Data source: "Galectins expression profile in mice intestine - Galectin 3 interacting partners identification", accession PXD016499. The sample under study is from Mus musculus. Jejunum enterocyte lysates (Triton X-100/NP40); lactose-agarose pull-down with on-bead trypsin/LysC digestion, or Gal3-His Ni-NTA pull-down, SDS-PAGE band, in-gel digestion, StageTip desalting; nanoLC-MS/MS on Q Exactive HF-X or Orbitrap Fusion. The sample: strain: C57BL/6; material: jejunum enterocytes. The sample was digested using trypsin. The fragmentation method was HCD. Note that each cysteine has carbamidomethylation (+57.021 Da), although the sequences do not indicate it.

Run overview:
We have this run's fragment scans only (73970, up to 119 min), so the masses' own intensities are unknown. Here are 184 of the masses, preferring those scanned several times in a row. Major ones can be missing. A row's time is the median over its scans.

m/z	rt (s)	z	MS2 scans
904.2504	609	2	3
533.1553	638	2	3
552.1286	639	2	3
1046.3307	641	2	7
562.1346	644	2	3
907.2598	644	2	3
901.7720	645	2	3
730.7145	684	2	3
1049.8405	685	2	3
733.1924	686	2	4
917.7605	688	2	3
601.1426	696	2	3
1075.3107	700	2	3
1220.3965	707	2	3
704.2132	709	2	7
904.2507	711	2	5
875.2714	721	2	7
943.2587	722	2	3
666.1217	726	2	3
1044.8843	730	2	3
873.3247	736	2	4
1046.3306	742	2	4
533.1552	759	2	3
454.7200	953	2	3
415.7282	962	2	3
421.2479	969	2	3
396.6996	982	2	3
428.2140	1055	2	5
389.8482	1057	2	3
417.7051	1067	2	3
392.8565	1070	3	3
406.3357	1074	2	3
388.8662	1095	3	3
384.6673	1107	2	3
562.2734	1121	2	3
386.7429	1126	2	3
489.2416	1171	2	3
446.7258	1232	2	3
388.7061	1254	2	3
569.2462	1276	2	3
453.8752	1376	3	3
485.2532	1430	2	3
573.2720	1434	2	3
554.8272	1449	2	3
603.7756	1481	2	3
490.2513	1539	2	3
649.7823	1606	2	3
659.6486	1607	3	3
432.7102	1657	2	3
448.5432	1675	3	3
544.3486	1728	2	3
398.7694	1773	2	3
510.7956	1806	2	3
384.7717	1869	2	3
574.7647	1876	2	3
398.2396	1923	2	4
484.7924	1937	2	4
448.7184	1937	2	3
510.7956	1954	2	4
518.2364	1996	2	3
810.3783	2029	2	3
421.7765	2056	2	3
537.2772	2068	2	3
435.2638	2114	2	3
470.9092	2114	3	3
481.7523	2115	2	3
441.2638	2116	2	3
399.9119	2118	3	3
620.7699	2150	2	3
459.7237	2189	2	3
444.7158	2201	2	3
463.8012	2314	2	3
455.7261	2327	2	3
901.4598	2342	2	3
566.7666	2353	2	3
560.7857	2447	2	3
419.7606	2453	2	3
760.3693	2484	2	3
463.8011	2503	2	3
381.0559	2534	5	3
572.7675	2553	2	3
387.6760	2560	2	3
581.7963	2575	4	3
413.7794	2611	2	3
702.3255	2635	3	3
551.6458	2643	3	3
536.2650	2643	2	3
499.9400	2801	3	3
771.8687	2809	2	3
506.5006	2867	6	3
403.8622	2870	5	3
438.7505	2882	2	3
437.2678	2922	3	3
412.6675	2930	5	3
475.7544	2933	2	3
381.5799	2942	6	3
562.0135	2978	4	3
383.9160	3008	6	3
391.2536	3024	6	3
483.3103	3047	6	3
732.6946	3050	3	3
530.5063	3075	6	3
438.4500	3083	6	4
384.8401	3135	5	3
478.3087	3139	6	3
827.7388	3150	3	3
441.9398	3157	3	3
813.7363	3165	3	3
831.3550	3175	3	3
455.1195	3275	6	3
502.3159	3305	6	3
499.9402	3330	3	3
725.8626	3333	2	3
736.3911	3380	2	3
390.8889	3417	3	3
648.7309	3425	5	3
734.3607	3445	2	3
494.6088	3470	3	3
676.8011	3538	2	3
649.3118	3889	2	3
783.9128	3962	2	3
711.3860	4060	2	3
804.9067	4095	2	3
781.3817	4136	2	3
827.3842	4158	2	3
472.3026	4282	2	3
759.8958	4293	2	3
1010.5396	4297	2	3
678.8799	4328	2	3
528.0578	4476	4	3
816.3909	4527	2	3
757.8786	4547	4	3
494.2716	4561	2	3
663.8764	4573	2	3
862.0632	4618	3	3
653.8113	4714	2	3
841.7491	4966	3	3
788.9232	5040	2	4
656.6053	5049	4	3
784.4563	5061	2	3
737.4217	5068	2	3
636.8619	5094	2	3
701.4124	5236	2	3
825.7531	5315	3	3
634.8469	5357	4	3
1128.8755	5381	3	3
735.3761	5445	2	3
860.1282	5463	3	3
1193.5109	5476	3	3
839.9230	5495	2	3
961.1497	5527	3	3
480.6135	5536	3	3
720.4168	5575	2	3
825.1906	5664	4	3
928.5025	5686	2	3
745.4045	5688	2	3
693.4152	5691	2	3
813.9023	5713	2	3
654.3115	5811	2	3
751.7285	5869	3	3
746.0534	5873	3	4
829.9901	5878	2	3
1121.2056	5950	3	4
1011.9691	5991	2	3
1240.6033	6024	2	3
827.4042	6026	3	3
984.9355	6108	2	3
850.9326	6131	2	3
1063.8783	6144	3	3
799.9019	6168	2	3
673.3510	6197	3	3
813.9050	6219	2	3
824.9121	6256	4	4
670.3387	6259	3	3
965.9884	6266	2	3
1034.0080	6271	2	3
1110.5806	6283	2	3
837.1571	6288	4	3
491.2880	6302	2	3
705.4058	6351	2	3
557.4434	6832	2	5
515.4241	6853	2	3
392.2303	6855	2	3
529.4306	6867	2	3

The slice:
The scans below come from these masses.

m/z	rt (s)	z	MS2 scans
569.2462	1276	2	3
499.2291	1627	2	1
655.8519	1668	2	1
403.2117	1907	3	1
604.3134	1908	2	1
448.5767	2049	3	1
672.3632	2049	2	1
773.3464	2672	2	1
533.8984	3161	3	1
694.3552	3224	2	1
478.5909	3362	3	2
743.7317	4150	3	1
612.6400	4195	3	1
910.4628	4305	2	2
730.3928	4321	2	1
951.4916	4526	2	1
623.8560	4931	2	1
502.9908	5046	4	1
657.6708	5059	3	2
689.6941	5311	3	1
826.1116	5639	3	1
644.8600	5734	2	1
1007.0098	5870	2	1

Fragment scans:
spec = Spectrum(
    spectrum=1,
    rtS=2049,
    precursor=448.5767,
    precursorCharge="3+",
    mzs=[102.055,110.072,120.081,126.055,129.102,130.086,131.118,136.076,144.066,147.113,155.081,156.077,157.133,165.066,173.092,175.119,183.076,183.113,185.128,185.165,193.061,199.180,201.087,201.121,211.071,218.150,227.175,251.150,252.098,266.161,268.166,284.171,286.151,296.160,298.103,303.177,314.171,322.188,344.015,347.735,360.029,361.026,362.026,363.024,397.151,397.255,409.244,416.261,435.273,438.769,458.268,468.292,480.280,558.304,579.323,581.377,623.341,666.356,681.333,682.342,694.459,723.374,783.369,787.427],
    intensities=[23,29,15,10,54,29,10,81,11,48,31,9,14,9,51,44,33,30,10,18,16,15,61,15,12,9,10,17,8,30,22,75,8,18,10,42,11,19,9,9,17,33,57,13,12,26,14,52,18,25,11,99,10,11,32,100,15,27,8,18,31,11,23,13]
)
Interpretation: EVAEKEQELLR
Confidence in the match: 0.75
Competing matches: EAQLYAAQAHLK via the M+1 peak [0.05]; something else [0.20]
Matched peaks, assuming the first: 102.055 [a1], 175.119 [y1], 201.121 [a2], 458.268 [y7 2+], 558.304 [y9 2+], 787.427 [y6]

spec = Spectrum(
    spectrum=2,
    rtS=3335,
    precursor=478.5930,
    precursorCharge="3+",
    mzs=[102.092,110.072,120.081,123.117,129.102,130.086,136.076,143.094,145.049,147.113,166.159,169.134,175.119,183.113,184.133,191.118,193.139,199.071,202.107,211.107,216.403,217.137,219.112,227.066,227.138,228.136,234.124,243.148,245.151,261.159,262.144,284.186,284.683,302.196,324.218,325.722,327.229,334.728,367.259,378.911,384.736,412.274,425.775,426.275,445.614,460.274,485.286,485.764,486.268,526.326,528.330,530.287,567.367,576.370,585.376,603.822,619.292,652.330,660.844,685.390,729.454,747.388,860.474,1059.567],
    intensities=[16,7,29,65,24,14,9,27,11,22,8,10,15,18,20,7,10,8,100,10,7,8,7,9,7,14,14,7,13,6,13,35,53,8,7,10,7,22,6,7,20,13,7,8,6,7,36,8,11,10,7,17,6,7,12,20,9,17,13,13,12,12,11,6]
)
Interpretation: LNFAQLKEEVDK
Confidence in the match: 0.99
Competing matches: none in contention
Matched peaks: 120.081 [imm. F], 129.102 [y1-H2O], 130.086 [y1-NH3], 147.113 [y1], 211.107 [b2-NH3], 228.136 [b2], 485.764 [y8-H2O 2+], 530.287 [y9 2+], 603.822 [y10 2+], 619.292 [y5], 652.330 [y11-NH3 2+], 660.844 [y11 2+], 747.388 [y6], 860.474 [y7], 1059.567 [y9]

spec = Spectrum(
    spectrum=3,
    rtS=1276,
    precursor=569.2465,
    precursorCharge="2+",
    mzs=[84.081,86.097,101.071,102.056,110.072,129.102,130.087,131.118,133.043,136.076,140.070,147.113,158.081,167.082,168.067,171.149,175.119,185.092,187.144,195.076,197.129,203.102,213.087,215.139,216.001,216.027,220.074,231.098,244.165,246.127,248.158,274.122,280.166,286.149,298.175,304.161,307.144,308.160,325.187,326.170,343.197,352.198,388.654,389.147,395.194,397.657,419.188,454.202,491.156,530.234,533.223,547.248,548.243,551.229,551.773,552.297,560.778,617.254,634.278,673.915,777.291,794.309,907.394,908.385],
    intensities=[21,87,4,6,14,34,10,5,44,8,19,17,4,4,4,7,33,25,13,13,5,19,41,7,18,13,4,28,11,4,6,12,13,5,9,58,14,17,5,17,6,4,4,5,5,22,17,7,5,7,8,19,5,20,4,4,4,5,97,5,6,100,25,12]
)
Interpretation: ETICSQDER
Confidence in the match: 0.99
Competing matches: none in contention
Matched peaks: 86.097 [imm. L/I], 101.071 [imm. Q], 102.056 [a1], 133.043 [imm. C(cam)], 175.119 [y1], 187.144 [int TI-CO], 197.129 [int TI-H2O], 203.102 [a2], 213.087 [b2-H2O], 215.139 [int TI], 231.098 [b2], 246.127 [int IC-CO], 274.122 [int IC], 286.149 [y2-H2O], 304.161 [y2], 326.170 [b3-H2O], 388.654 [y6-H2O 2+], 389.147 [y6-NH3 2+], 397.657 [y6 2+], 419.188 [y3], 454.202 [y7 2+], 491.156 [int CSQD], 547.248 [y4], 617.254 [y5-NH3], 634.278 [y5], 794.309 [y6], 907.394 [y7]

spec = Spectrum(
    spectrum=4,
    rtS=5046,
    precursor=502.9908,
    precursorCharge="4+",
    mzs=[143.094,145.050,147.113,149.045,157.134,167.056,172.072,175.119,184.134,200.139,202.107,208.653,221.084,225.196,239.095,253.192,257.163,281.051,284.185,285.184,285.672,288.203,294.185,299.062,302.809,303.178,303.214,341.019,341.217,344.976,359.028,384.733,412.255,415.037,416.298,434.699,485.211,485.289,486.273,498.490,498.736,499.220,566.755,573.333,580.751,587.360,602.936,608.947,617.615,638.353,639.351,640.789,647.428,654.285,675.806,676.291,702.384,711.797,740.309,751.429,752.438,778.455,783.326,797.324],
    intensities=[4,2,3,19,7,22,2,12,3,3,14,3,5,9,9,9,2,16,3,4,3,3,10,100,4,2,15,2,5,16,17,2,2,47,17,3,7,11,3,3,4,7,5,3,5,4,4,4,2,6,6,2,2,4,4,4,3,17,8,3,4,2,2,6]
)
Interpretation: ALEQFLQEYFDGNLKR plus a calcium ion in place of two protons (+37.947 Da), site not determined
Confidence in the match: 0.40
Competing matches: something else [0.60]
Matched peaks: 157.134 [a2], 175.119 [y1], 200.139 [y3-NH3 2+], 208.653 [y3 2+], 257.163 [y4-NH3 2+], 285.672 [y5-NH3 2+], 294.185 [y5 2+], 303.214 [y2], 416.298 [y3], 498.490 [prec-H2O 4+], 498.736 [prec-NH3 4+], 587.360 [y5], 608.947 [y14 3+], 654.285 [y10 2+], 702.384 [b6]

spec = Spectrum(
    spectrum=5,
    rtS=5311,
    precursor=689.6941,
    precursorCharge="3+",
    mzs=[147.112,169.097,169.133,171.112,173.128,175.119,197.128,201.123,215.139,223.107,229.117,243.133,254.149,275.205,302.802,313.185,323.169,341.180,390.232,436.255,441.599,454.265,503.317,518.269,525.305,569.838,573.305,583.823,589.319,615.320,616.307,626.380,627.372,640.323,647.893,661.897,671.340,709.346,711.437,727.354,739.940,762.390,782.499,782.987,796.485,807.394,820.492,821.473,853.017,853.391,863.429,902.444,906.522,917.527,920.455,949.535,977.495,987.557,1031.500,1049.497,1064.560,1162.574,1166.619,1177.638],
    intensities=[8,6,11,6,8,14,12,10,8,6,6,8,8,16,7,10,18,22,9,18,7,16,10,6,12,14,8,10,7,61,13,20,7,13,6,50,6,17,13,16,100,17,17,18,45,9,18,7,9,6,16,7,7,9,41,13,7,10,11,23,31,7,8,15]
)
Interpretation: (+26)-LGGSLADSYLDEGFLLDKK
Confidence in the match: 0.90
Competing matches: none in contention
Matched peaks: 147.112 [y1], 169.133 [a2], 197.128 [b2], 254.149 [b3], 275.205 [y2], 313.185 [a4], 323.169 [b4-H2O], 341.180 [b4], 390.232 [y3], 436.255 [b5-H2O], 454.265 [b5], 503.317 [y4], 525.305 [b6], 589.319 [y10 2+], 640.323 [b7], 709.346 [b8-H2O], 727.354 [b8], 807.394 [y14 2+], 820.492 [y7], 949.535 [y8], 1064.560 [y9], 1177.638 [y10]

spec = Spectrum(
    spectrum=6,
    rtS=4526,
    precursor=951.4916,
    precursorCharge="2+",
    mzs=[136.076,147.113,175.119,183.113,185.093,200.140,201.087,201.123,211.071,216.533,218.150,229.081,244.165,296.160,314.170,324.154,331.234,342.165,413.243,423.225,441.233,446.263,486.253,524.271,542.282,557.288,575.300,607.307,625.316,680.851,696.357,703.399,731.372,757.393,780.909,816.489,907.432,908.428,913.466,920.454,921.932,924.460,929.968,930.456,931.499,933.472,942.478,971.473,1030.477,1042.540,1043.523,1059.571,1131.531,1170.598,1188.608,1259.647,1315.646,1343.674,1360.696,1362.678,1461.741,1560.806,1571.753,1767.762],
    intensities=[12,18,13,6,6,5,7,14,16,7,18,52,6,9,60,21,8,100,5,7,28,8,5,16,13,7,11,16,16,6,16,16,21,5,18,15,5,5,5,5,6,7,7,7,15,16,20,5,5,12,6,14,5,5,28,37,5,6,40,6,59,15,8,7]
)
Interpretation: (ac)-EGIVTTAEQDIKEDIAK
Confidence in the match: 0.85
Competing matches: something else [0.15]
Matched peaks: 147.113 [y1], 200.140 [y2-H2O], 201.087 [a2], 201.123 [y2-NH3], 211.071 [b2-H2O], 218.150 [y2], 229.081 [b2], 314.170 [a3], 324.154 [b3-H2O], 331.234 [y3], 342.165 [b3], 423.225 [b4-H2O], 441.233 [b4], 446.263 [y4], 486.253 [int DIKE], 524.271 [b5-H2O], 542.282 [b5], 557.288 [y5-H2O], 575.300 [y5], 625.316 [b6-H2O], 680.851 [y12 2+], 696.357 [b7-H2O], 703.399 [y6], 731.372 [y13 2+], 780.909 [y14 2+], 816.489 [y7], 942.478 [prec-H2O 2+], 971.473 [b9], 1042.540 [y9-NH3], 1059.571 [y9], 1170.598 [y10-H2O], 1188.608 [y10], 1259.647 [y11], 1343.674 [y12-NH3], 1360.696 [y12], 1461.741 [y13], 1560.806 [y14], 1571.753 [b14]

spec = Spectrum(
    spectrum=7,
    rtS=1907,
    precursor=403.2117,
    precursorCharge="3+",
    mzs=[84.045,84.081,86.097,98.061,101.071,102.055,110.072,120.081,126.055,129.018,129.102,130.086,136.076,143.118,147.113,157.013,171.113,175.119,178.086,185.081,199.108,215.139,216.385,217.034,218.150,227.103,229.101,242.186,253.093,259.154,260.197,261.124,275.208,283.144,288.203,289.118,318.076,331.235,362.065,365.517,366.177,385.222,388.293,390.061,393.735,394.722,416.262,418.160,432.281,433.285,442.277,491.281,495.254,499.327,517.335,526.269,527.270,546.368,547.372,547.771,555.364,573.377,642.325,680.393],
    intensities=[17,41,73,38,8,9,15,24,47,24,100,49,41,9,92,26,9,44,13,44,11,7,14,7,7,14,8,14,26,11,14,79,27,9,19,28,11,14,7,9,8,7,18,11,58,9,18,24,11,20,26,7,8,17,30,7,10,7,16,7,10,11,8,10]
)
Interpretation: LPEFTESEKK
Confidence in the match: 0.90
Competing matches: none in contention
Matched peaks: 84.045 [imm. E-H2O], 84.081 [imm. K-NH3], 86.097 [imm. L/I], 102.055 [imm. E], 120.081 [imm. F], 129.102 [y1-H2O], 130.086 [y1-NH3], 147.113 [y1], 275.208 [y2], 365.517 [y9 3+], 491.281 [y4], 547.771 [y9 2+]

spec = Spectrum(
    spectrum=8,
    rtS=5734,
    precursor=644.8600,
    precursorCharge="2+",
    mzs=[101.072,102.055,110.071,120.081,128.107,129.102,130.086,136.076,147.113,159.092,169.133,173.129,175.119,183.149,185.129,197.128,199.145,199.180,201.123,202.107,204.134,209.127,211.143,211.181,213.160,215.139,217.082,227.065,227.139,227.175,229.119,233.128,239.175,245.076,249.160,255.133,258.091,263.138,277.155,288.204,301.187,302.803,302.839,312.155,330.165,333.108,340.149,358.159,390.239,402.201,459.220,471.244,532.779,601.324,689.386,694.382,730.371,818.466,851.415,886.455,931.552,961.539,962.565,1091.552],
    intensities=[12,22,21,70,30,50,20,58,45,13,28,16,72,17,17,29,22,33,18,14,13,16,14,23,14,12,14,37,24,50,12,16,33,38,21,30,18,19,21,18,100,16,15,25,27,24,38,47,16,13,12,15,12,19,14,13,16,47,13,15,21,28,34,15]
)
Interpretation: (ac)-DSLIYLLQPGK
Confidence in the match: 0.85
Competing matches: something else [0.15]
Matched peaks: 101.072 [imm. Q], 129.102 [y1-H2O], 130.086 [y1-NH3], 136.076 [imm. Y], 147.113 [y1], 204.134 [y2], 217.082 [a2], 227.065 [b2-H2O], 245.076 [b2], 301.187 [y3], 330.165 [a3], 340.149 [b3-H2O], 358.159 [b3], 390.239 [int LIY], 471.244 [b4], 818.466 [y7], 931.552 [y8]

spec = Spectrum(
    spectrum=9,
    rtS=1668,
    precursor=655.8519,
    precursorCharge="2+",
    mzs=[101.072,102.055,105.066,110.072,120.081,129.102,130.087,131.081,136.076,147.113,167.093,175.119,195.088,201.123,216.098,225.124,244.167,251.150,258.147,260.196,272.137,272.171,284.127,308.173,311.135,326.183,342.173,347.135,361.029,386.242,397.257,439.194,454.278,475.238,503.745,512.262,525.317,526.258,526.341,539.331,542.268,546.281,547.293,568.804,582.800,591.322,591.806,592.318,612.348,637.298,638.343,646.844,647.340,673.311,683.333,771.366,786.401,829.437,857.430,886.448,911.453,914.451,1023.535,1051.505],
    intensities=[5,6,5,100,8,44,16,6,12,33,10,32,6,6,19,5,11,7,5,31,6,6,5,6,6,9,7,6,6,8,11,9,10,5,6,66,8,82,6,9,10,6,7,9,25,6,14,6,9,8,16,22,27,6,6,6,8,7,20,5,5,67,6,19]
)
Interpretation: RLCENIAGHLK
Confidence in the match: 0.99
Competing matches: none in contention
Matched peaks: 102.055 [imm. E], 110.072 [imm. H], 129.102 [y1-H2O], 130.087 [y1-NH3], 147.113 [y1], 167.093 [int GH-CO], 195.088 [int GH], 251.150 [int HL], 260.196 [y2], 308.173 [int GHL], 397.257 [y3], 454.278 [y4], 512.262 [y9-H2O 2+], 525.317 [y5], 526.258 [b9 2+], 568.804 [y10-H2O 2+], 582.800 [b10 2+], 646.844 [prec-H2O 2+], 647.340 [prec-NH3 2+], 673.311 [b5], 786.401 [b6], 829.437 [a7], 857.430 [b7], 914.451 [b8], 1051.505 [b9]

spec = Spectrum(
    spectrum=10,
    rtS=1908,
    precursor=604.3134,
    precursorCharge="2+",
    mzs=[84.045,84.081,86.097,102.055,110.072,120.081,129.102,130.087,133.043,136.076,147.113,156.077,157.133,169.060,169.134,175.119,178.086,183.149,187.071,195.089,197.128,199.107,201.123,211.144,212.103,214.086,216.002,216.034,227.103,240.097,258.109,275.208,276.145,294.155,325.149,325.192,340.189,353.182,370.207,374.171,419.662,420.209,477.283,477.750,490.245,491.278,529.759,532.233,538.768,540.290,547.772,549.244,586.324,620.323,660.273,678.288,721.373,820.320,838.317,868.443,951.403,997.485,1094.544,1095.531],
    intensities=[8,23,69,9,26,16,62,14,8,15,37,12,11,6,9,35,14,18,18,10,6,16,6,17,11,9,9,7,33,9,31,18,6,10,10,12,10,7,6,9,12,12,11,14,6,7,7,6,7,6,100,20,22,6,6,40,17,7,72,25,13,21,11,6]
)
The same neutral mass as scan 7, in a different charge state and at about the same time. The peaks in common include that scan's y1, y2, y4 and y9 2+.
Interpretation: LPEFTESEKK
Confidence in the match: 0.99
Competing matches: none in contention
Matched peaks: 84.045 [imm. E-H2O], 84.081 [imm. K-NH3], 86.097 [imm. L/I], 102.055 [imm. E], 120.081 [imm. F], 129.102 [y1-H2O], 130.087 [y1-NH3], 147.113 [y1], 183.149 [a2], 211.144 [b2], 275.208 [y2], 340.189 [b3], 374.171 [int PEF], 490.245 [y8-H2O 2+], 491.278 [y4], 538.768 [y9-H2O 2+], 547.772 [y9 2+], 620.323 [y5], 721.373 [y6], 868.443 [y7], 997.485 [y8], 1094.544 [y9]
Another precursor seems to contribute: EGALCEENMR (2+, m/z 604.76): 175.119 [y1], 187.071 [b2], 258.109 [b3], 549.244 [y4], 678.288 [y5], 838.317 [y6], 951.403 [y7]

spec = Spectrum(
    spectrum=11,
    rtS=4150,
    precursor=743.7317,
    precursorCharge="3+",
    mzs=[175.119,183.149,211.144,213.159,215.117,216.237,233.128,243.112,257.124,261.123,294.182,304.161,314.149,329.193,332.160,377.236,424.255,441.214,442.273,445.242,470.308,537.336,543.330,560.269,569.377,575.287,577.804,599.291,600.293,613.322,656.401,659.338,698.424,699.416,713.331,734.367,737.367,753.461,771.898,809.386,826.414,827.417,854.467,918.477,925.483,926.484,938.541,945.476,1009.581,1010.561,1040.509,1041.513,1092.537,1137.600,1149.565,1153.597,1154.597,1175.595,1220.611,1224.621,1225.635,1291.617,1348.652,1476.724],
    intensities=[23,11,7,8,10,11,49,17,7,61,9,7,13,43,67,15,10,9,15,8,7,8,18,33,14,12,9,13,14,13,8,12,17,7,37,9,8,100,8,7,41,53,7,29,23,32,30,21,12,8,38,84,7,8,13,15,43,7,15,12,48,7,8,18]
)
Interpretation: RISIVESCFGAAGQPLTIPGR
Confidence in the match: 0.99
Competing matches: none in contention
Matched peaks: 175.119 [y1], 215.117 [y2-NH3], 257.124 [int AGQ], 329.193 [y3], 377.236 [y7 2+], 442.273 [y4], 470.308 [b4], 543.330 [y5], 569.377 [b5], 575.287 [b10 2+], 656.401 [y6], 698.424 [b6], 753.461 [y7], 938.541 [y9], 945.476 [b8], 1009.581 [y10], 1092.537 [b9], 1149.565 [b10], 1220.611 [b11], 1348.652 [b13], 1476.724 [b14]

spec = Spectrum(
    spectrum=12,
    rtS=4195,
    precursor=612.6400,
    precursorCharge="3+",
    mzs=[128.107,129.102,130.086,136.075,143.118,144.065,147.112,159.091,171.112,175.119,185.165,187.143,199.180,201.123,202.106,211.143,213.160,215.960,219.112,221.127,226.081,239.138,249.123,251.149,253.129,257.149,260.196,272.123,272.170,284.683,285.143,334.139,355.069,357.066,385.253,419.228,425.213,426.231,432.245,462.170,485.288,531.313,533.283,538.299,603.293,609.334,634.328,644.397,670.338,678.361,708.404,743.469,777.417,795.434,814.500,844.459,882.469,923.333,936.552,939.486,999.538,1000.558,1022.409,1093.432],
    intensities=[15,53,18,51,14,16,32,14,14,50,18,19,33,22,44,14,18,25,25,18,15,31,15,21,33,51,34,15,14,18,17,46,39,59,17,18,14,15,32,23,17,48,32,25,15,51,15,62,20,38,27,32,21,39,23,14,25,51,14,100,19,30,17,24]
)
Interpretation: MYHQTM(ox)DVAVLVGDLK
Confidence in the match: 0.90
Competing matches: M(ox)YHQTMDVAVLVGDLK [0.10]
Matched peaks, assuming the first: 129.102 [y1-H2O], 130.086 [y1-NH3], 136.075 [imm. Y], 147.112 [y1], 260.196 [y2], 272.123 [int VGD], 432.245 [y4], 462.170 [b7 2+], 531.313 [y5], 644.397 [y6], 743.469 [y7], 814.500 [y8], 923.333 [b7], 1022.409 [b8], 1093.432 [b9]

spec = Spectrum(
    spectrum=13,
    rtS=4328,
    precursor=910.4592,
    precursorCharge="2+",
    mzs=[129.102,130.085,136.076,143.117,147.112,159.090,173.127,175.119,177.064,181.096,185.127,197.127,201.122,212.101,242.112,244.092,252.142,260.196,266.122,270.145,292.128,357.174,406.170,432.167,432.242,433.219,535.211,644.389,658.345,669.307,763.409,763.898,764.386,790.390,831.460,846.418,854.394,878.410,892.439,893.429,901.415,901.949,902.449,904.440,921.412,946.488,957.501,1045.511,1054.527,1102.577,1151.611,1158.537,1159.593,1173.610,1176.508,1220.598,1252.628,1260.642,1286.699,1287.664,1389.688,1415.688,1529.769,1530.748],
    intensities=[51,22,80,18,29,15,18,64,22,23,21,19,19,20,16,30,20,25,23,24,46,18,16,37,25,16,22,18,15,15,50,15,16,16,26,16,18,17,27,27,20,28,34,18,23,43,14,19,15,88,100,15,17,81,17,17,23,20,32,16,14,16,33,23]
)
Relative to scan 12, the neutral mass is about 15.99 Da lighter. Shared peaks include scan 12's y1, y2, y4 and y6.
Interpretation: MYHQTMDVAVLVGDLK
Confidence in the match: 0.90
Competing matches: none in contention
Matched peaks: 129.102 [y1-H2O], 130.085 [y1-NH3], 136.076 [imm. Y], 147.112 [y1], 260.196 [y2], 432.167 [b3], 432.242 [y4], 644.389 [y6], 763.409 [y14 2+], 901.949 [prec-NH3 2+], 902.449 [prec-NH3 2+ 13C], 1176.508 [b10]

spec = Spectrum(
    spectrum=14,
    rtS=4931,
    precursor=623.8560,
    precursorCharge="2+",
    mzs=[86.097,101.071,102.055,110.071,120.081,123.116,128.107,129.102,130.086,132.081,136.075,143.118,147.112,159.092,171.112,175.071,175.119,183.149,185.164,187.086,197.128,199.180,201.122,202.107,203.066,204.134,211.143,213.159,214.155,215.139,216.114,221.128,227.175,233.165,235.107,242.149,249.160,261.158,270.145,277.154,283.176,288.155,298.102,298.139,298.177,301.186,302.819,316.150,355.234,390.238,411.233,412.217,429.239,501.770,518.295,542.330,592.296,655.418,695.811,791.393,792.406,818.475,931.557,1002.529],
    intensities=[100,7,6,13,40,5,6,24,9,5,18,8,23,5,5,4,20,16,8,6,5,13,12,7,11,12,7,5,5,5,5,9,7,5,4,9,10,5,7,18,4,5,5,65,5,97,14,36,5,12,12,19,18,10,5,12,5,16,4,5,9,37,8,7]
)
Compared with scan 8, this peptide measures about 42.01 Da lighter. The peaks in common include scan 8's y1, y2, y3 and y8. Moved by the same mass: scan 8's b2 to 203.066, b3 to 316.150.
Interpretation: DSLIYLLQPGK
Confidence in the match: 0.99
Competing matches: none in contention
Matched peaks: 86.097 [imm. L/I], 101.071 [imm. Q], 129.102 [y1-H2O], 130.086 [y1-NH3], 136.075 [imm. Y], 147.112 [y1], 175.071 [a2], 199.180 [int LI-CO], 201.122 [int SL], 203.066 [b2], 204.134 [y2], 214.155 [int LQ-CO], 227.175 [int LI], 242.149 [int LQ], 249.160 [int IY-CO], 277.154 [int IY], 283.176 [y3-H2O], 288.155 [a3], 298.139 [b3-H2O], 301.186 [y3], 316.150 [b3], 355.234 [int LLQ], 390.238 [int LIY], 411.233 [y4-H2O], 412.217 [y4-NH3], 518.295 [int YLLQ], 542.330 [y5], 592.296 [b5], 655.418 [y6], 931.557 [y8]

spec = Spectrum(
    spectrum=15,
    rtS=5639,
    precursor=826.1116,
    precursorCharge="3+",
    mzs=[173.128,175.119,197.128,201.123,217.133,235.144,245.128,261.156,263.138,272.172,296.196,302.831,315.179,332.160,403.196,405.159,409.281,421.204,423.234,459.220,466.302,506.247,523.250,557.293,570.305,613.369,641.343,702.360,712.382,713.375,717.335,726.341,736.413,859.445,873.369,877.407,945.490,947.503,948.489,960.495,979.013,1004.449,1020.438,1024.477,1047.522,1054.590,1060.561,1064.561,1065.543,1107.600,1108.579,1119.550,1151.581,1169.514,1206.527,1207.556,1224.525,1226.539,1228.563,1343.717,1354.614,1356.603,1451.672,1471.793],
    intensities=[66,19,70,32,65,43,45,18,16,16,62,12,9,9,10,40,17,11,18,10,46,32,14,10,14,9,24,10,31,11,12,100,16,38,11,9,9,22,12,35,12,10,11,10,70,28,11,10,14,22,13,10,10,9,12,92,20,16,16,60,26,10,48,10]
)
Interpretation: VYSAVADLWKPWLGEEAISTLK
Confidence in the match: 0.90
Competing matches: none in contention
Matched peaks: 235.144 [a2], 245.128 [b2-H2O], 263.138 [b2], 332.160 [b3-H2O], 403.196 [b4-H2O], 421.204 [b4], 736.413 [y13 2+], 947.503 [y9], 979.013 [y17 2+], 1107.600 [y20 2+], 1343.717 [y12], 1471.793 [y13]
Another precursor seems to contribute: TVPFCSTFAAFFTR (2+, m/z 826.40): 175.119 [y1], 201.123 [b2], 423.234 [y3], 570.305 [y4], 641.343 [y5], 859.445 [y7], 960.495 [y8], 1047.522 [y9], 1207.556 [y10], 1354.614 [y11], 1451.672 [y12]

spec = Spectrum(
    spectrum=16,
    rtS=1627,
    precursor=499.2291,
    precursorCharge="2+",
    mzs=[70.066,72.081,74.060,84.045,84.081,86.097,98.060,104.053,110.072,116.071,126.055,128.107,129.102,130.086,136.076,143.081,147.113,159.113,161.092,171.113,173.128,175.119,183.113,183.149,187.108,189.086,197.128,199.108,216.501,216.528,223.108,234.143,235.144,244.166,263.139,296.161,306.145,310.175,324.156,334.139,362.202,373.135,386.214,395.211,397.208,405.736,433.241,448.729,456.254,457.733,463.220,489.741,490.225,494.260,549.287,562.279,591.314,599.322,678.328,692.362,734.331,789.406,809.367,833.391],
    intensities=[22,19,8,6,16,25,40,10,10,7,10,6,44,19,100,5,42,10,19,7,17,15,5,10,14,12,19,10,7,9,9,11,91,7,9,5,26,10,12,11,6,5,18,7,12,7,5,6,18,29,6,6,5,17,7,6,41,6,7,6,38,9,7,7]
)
Interpretation: TSMESDLSK
Confidence in the match: 0.99
Competing matches: none in contention
Matched peaks: 74.060 [a1], 84.045 [imm. E-H2O], 84.081 [imm. K-NH3], 86.097 [imm. L/I], 104.053 [imm. M], 129.102 [y1-H2O], 130.086 [y1-NH3], 147.113 [y1], 161.092 [a2], 189.086 [b2], 234.143 [y2], 490.225 [prec-H2O 2+], 549.287 [y5], 678.328 [y6], 809.367 [y7]

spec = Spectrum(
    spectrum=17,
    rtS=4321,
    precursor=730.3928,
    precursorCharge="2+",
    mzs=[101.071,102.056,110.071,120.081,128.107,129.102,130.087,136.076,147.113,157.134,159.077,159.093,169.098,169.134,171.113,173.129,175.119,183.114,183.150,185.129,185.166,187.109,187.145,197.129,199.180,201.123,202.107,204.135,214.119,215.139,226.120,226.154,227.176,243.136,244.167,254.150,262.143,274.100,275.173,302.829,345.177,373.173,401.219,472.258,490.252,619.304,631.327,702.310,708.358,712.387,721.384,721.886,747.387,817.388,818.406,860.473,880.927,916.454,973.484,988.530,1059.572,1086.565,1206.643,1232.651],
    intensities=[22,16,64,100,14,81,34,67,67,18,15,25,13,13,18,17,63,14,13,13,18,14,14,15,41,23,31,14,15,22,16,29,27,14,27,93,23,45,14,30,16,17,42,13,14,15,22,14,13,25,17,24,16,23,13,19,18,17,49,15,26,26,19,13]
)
Against scan 2, the neutral mass is about 26.01 Da heavier. The peaks in common include scan 2's y1, y5, y6, y7 and y9. Moved by the same mass: scan 2's b2 to 254.150.
Interpretation: (+26)-LNFAQLKEEVDK
Confidence in the match: 0.90
Competing matches: none in contention
Matched peaks: 101.071 [imm. Q], 102.056 [imm. E], 120.081 [imm. F], 129.102 [y1-H2O], 130.087 [y1-NH3], 147.113 [y1], 226.154 [a2], 254.150 [b2], 262.143 [y2], 401.219 [b3], 472.258 [b4], 490.252 [y4], 619.304 [y5], 721.384 [prec-H2O 2+], 721.886 [prec-NH3 2+], 747.387 [y6], 860.473 [y7], 988.530 [y8], 1059.572 [y9], 1206.643 [y10]

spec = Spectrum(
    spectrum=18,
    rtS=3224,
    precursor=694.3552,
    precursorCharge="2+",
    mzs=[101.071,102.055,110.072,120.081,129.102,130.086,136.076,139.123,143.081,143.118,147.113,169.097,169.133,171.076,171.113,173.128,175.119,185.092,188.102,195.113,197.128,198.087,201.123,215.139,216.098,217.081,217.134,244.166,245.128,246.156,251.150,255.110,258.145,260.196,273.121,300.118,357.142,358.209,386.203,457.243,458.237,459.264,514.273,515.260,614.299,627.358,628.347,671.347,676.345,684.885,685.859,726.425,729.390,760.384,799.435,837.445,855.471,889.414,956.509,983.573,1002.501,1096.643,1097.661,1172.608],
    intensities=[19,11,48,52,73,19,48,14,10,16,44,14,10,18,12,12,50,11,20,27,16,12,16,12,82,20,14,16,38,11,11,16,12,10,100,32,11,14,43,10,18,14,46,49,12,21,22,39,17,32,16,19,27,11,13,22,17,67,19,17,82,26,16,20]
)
Interpretation: NTGIICTIGPAS(fo)R
Confidence in the match: 0.85
Competing matches: something else [0.15]
Matched peaks: 175.119 [y1], 188.102 [a2], 198.087 [b2-H2O], 216.098 [b2], 245.128 [a3], 255.110 [b3-H2O], 273.121 [b3], 358.209 [a4], 386.203 [b4], 458.237 [y4], 515.260 [y5], 628.347 [y6], 729.390 [y7], 889.414 [y8], 1002.501 [y9], 1172.608 [y11]

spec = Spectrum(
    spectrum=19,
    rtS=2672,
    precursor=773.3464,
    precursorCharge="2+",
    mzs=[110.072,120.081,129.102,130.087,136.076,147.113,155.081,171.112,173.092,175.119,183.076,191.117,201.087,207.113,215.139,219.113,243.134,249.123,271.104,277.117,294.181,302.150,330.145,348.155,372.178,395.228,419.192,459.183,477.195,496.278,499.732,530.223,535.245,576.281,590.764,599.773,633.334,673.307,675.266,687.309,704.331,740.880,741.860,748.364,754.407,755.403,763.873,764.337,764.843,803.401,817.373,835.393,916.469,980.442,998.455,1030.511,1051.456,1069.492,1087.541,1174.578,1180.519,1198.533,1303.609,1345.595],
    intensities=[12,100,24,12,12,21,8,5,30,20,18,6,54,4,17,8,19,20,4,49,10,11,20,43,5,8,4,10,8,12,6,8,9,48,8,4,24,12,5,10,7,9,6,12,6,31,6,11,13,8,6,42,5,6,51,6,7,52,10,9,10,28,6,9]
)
Interpretation: EAFEAYSDHTTFK
Confidence in the match: 0.99
Competing matches: none in contention
Matched peaks: 110.072 [imm. H], 120.081 [imm. F], 129.102 [y1-H2O], 130.087 [y1-NH3], 136.076 [imm. Y], 147.113 [y1], 173.092 [a2], 183.076 [b2-H2O], 191.117 [int AF-CO], 201.087 [b2], 219.113 [int AF], 249.123 [int TF], 277.117 [int FE], 294.181 [y2], 330.145 [b3-H2O], 348.155 [b3], 395.228 [y3], 419.192 [int AFEA], 459.183 [b4-H2O], 477.195 [b4], 496.278 [y4], 499.732 [y8 2+], 530.223 [b5-H2O], 535.245 [y9 2+], 590.764 [y10-H2O 2+], 599.773 [y10 2+], 633.334 [y5], 673.307 [y11 2+], 748.364 [y6], 764.337 [prec-H2O 2+], 764.843 [prec-H2O 2+ 13C], 835.393 [y7], 980.442 [y8-H2O], 998.455 [y8], 1069.492 [y9], 1180.519 [y10-H2O], 1198.533 [y10], 1345.595 [y11]

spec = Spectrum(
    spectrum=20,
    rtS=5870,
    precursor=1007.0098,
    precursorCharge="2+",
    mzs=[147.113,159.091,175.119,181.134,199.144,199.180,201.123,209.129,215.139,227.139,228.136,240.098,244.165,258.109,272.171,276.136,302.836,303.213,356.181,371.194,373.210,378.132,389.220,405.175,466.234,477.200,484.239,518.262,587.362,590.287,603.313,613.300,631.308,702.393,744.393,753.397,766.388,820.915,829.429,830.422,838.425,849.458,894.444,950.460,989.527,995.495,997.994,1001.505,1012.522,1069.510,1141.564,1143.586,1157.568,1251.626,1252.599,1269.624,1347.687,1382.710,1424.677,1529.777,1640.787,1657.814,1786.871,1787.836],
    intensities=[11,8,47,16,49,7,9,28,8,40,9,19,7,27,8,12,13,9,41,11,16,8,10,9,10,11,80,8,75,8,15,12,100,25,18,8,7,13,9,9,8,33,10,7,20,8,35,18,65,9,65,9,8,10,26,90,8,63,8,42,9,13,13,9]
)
Interpretation: (ac)-ALEQFLQEYFDGNLKR
Confidence in the match: 0.90
Competing matches: none in contention
Matched peaks: 175.119 [y1], 199.144 [a2], 209.129 [b2-H2O], 227.139 [b2], 228.136 [int NL], 240.098 [int EQ-H2O], 258.109 [int EQ], 276.136 [int QF], 303.213 [y2], 356.181 [b3], 371.194 [int LEQ], 389.220 [int QFL], 405.175 [int EQF], 466.234 [b4-H2O], 484.239 [b4], 518.262 [int LEQF], 587.362 [y5], 603.313 [a5], 613.300 [b5-H2O], 631.308 [b5], 702.393 [y6], 744.393 [b6], 820.915 [y13-NH3 2+], 829.429 [y13 2+], 849.458 [y7], 995.495 [y8-NH3], 997.994 [prec-H2O 2+], 1012.522 [y8], 1141.564 [y9], 1252.599 [y10-NH3], 1269.624 [y10], 1382.710 [y11], 1529.777 [y12], 1786.871 [y14]

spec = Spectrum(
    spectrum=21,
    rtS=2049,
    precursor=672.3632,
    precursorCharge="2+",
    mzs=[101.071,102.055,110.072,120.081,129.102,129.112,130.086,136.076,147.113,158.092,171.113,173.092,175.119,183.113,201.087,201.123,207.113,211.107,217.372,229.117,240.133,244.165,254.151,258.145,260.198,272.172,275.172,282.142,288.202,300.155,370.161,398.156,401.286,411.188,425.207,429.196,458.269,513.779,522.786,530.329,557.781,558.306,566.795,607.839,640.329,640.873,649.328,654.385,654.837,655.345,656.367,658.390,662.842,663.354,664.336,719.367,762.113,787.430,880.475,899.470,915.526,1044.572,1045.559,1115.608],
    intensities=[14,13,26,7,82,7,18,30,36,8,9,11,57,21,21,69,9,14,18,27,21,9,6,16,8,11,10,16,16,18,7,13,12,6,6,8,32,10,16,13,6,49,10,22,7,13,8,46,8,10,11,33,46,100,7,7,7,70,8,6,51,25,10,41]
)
Interpretation: EVAEKEQELLR
Confidence in the match: 0.99
Competing matches: none in contention
Matched peaks: 101.071 [imm. Q], 102.055 [a1], 129.112 [imm. R], 158.092 [y1-NH3], 171.113 [int VA], 173.092 [int AE-CO], 175.119 [y1], 201.087 [int AE], 201.123 [a2], 211.107 [b2-H2O], 229.117 [b2], 240.133 [int EK-H2O], 258.145 [int EK], 282.142 [b3-H2O], 288.202 [y2], 300.155 [b3], 401.286 [y3], 411.188 [b4-H2O], 429.196 [b4], 458.269 [y7 2+], 513.779 [y8-H2O 2+], 522.786 [y8 2+], 530.329 [y4], 558.306 [y9 2+], 607.839 [y10 2+], 658.390 [y5], 663.354 [prec-H2O 2+], 787.430 [y6], 915.526 [y7], 1044.572 [y8], 1115.608 [y9]

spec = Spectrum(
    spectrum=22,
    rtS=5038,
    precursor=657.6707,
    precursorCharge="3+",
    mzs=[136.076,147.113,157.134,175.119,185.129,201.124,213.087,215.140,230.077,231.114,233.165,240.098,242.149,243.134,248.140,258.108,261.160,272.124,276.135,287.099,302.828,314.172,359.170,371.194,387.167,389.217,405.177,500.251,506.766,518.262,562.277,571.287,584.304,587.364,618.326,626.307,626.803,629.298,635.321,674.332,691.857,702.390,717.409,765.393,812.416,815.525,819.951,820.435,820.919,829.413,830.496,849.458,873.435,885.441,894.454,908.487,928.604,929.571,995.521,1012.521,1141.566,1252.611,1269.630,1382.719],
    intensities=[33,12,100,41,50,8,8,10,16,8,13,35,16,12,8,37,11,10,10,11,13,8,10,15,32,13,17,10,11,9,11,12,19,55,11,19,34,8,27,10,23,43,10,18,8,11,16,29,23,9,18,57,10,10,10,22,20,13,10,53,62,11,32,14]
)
Against scan 20, this peptide measures about 42.01 Da lighter. The peaks in common include scan 20's y1, y5, y7, y8, y9 and y11. Shifted by that mass: that scan's b2 to 185.129, b3 to 314.172, b6 to 702.390.
Interpretation: ALEQFLQEYFDGNLKR
Confidence in the match: 0.99
Competing matches: none in contention
Matched peaks: 136.076 [imm. Y], 157.134 [a2], 175.119 [y1], 185.129 [b2], 215.140 [int LE-CO], 233.165 [int FL-CO], 240.098 [int EQ-H2O], 242.149 [int LQ], 243.134 [int LE], 248.140 [int QF-CO], 258.108 [int EQ], 261.160 [int FL], 276.135 [int QF], 287.099 [int DGN], 314.172 [b3], 371.194 [int LEQ], 387.167 [int EQF-H2O], 389.217 [int QFL], 405.177 [int EQF], 506.766 [y8 2+], 518.262 [int LEQF], 562.277 [y9-H2O 2+], 571.287 [y9 2+], 587.364 [y5], 626.307 [y10-H2O 2+], 626.803 [y10-NH3 2+], 635.321 [y10 2+], 691.857 [y11 2+], 702.390 [b6], 765.393 [y12 2+], 849.458 [y7], 1012.521 [y8], 1141.566 [y9], 1382.719 [y11]

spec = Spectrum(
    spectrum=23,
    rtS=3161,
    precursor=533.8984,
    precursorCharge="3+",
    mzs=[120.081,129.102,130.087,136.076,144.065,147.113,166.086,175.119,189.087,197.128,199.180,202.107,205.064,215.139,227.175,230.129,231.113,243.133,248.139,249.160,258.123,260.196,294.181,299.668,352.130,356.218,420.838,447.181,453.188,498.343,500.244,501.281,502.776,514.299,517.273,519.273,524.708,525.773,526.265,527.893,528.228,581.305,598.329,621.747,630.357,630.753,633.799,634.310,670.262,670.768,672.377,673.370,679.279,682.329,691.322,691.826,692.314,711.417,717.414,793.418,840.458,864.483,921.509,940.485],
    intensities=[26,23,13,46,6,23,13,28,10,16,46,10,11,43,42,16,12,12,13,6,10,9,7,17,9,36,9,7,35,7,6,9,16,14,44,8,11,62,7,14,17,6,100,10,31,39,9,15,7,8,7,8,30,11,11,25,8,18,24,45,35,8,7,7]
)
Interpretation: ELPPDQAEYCIAR and a calcium ion in place of two protons (+37.947 Da), position not fixed by the fragments
Confidence in the match: 0.90
Competing matches: none in contention
Matched peaks: 136.076 [imm. Y], 175.119 [y1], 215.139 [a2], 243.133 [b2], 420.838 [y10 3+], 453.188 [y11 3+], 519.273 [y4], 524.708 [y8 2+], 527.893 [prec-H2O 3+], 528.228 [prec-NH3 3+], 621.747 [y10-H2O 2+], 630.753 [y10 2+], 670.768 [y11-NH3 2+], 679.279 [y11 2+], 682.329 [y5]

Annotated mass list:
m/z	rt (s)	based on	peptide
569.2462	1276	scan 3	ETICSQDER
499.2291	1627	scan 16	TSMESDLSK
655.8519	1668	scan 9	RLCENIAGHLK
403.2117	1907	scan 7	LPEFTESEKK
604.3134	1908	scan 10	LPEFTESEKK
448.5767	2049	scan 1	EVAEKEQELLR (uncertain)
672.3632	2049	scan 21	EVAEKEQELLR
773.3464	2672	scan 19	EAFEAYSDHTTFK
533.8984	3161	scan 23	ELPPDQAEYCIAR with a calcium ion in place of two protons (+37.947 Da) (unlocalised)
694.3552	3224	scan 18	NTGIICTIGPAS(fo)R
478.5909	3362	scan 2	LNFAQLKEEVDK
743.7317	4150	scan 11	RISIVESCFGAAGQPLTIPGR
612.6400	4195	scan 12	MYHQTM(ox)DVAVLVGDLK (site uncertain)
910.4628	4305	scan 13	MYHQTMDVAVLVGDLK
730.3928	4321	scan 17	(+26)-LNFAQLKEEVDK
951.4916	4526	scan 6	(ac)-EGIVTTAEQDIKEDIAK
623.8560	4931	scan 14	DSLIYLLQPGK
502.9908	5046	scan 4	ALEQFLQEYFDGNLKR and a calcium ion in place of two protons (+37.947 Da), position not fixed by the fragments (only a guess)
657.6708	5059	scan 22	ALEQFLQEYFDGNLKR
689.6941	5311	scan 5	(+26)-LGGSLADSYLDEGFLLDKK
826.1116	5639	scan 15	VYSAVADLWKPWLGEEAISTLK
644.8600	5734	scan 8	(ac)-DSLIYLLQPGK
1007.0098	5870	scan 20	(ac)-ALEQFLQEYFDGNLKR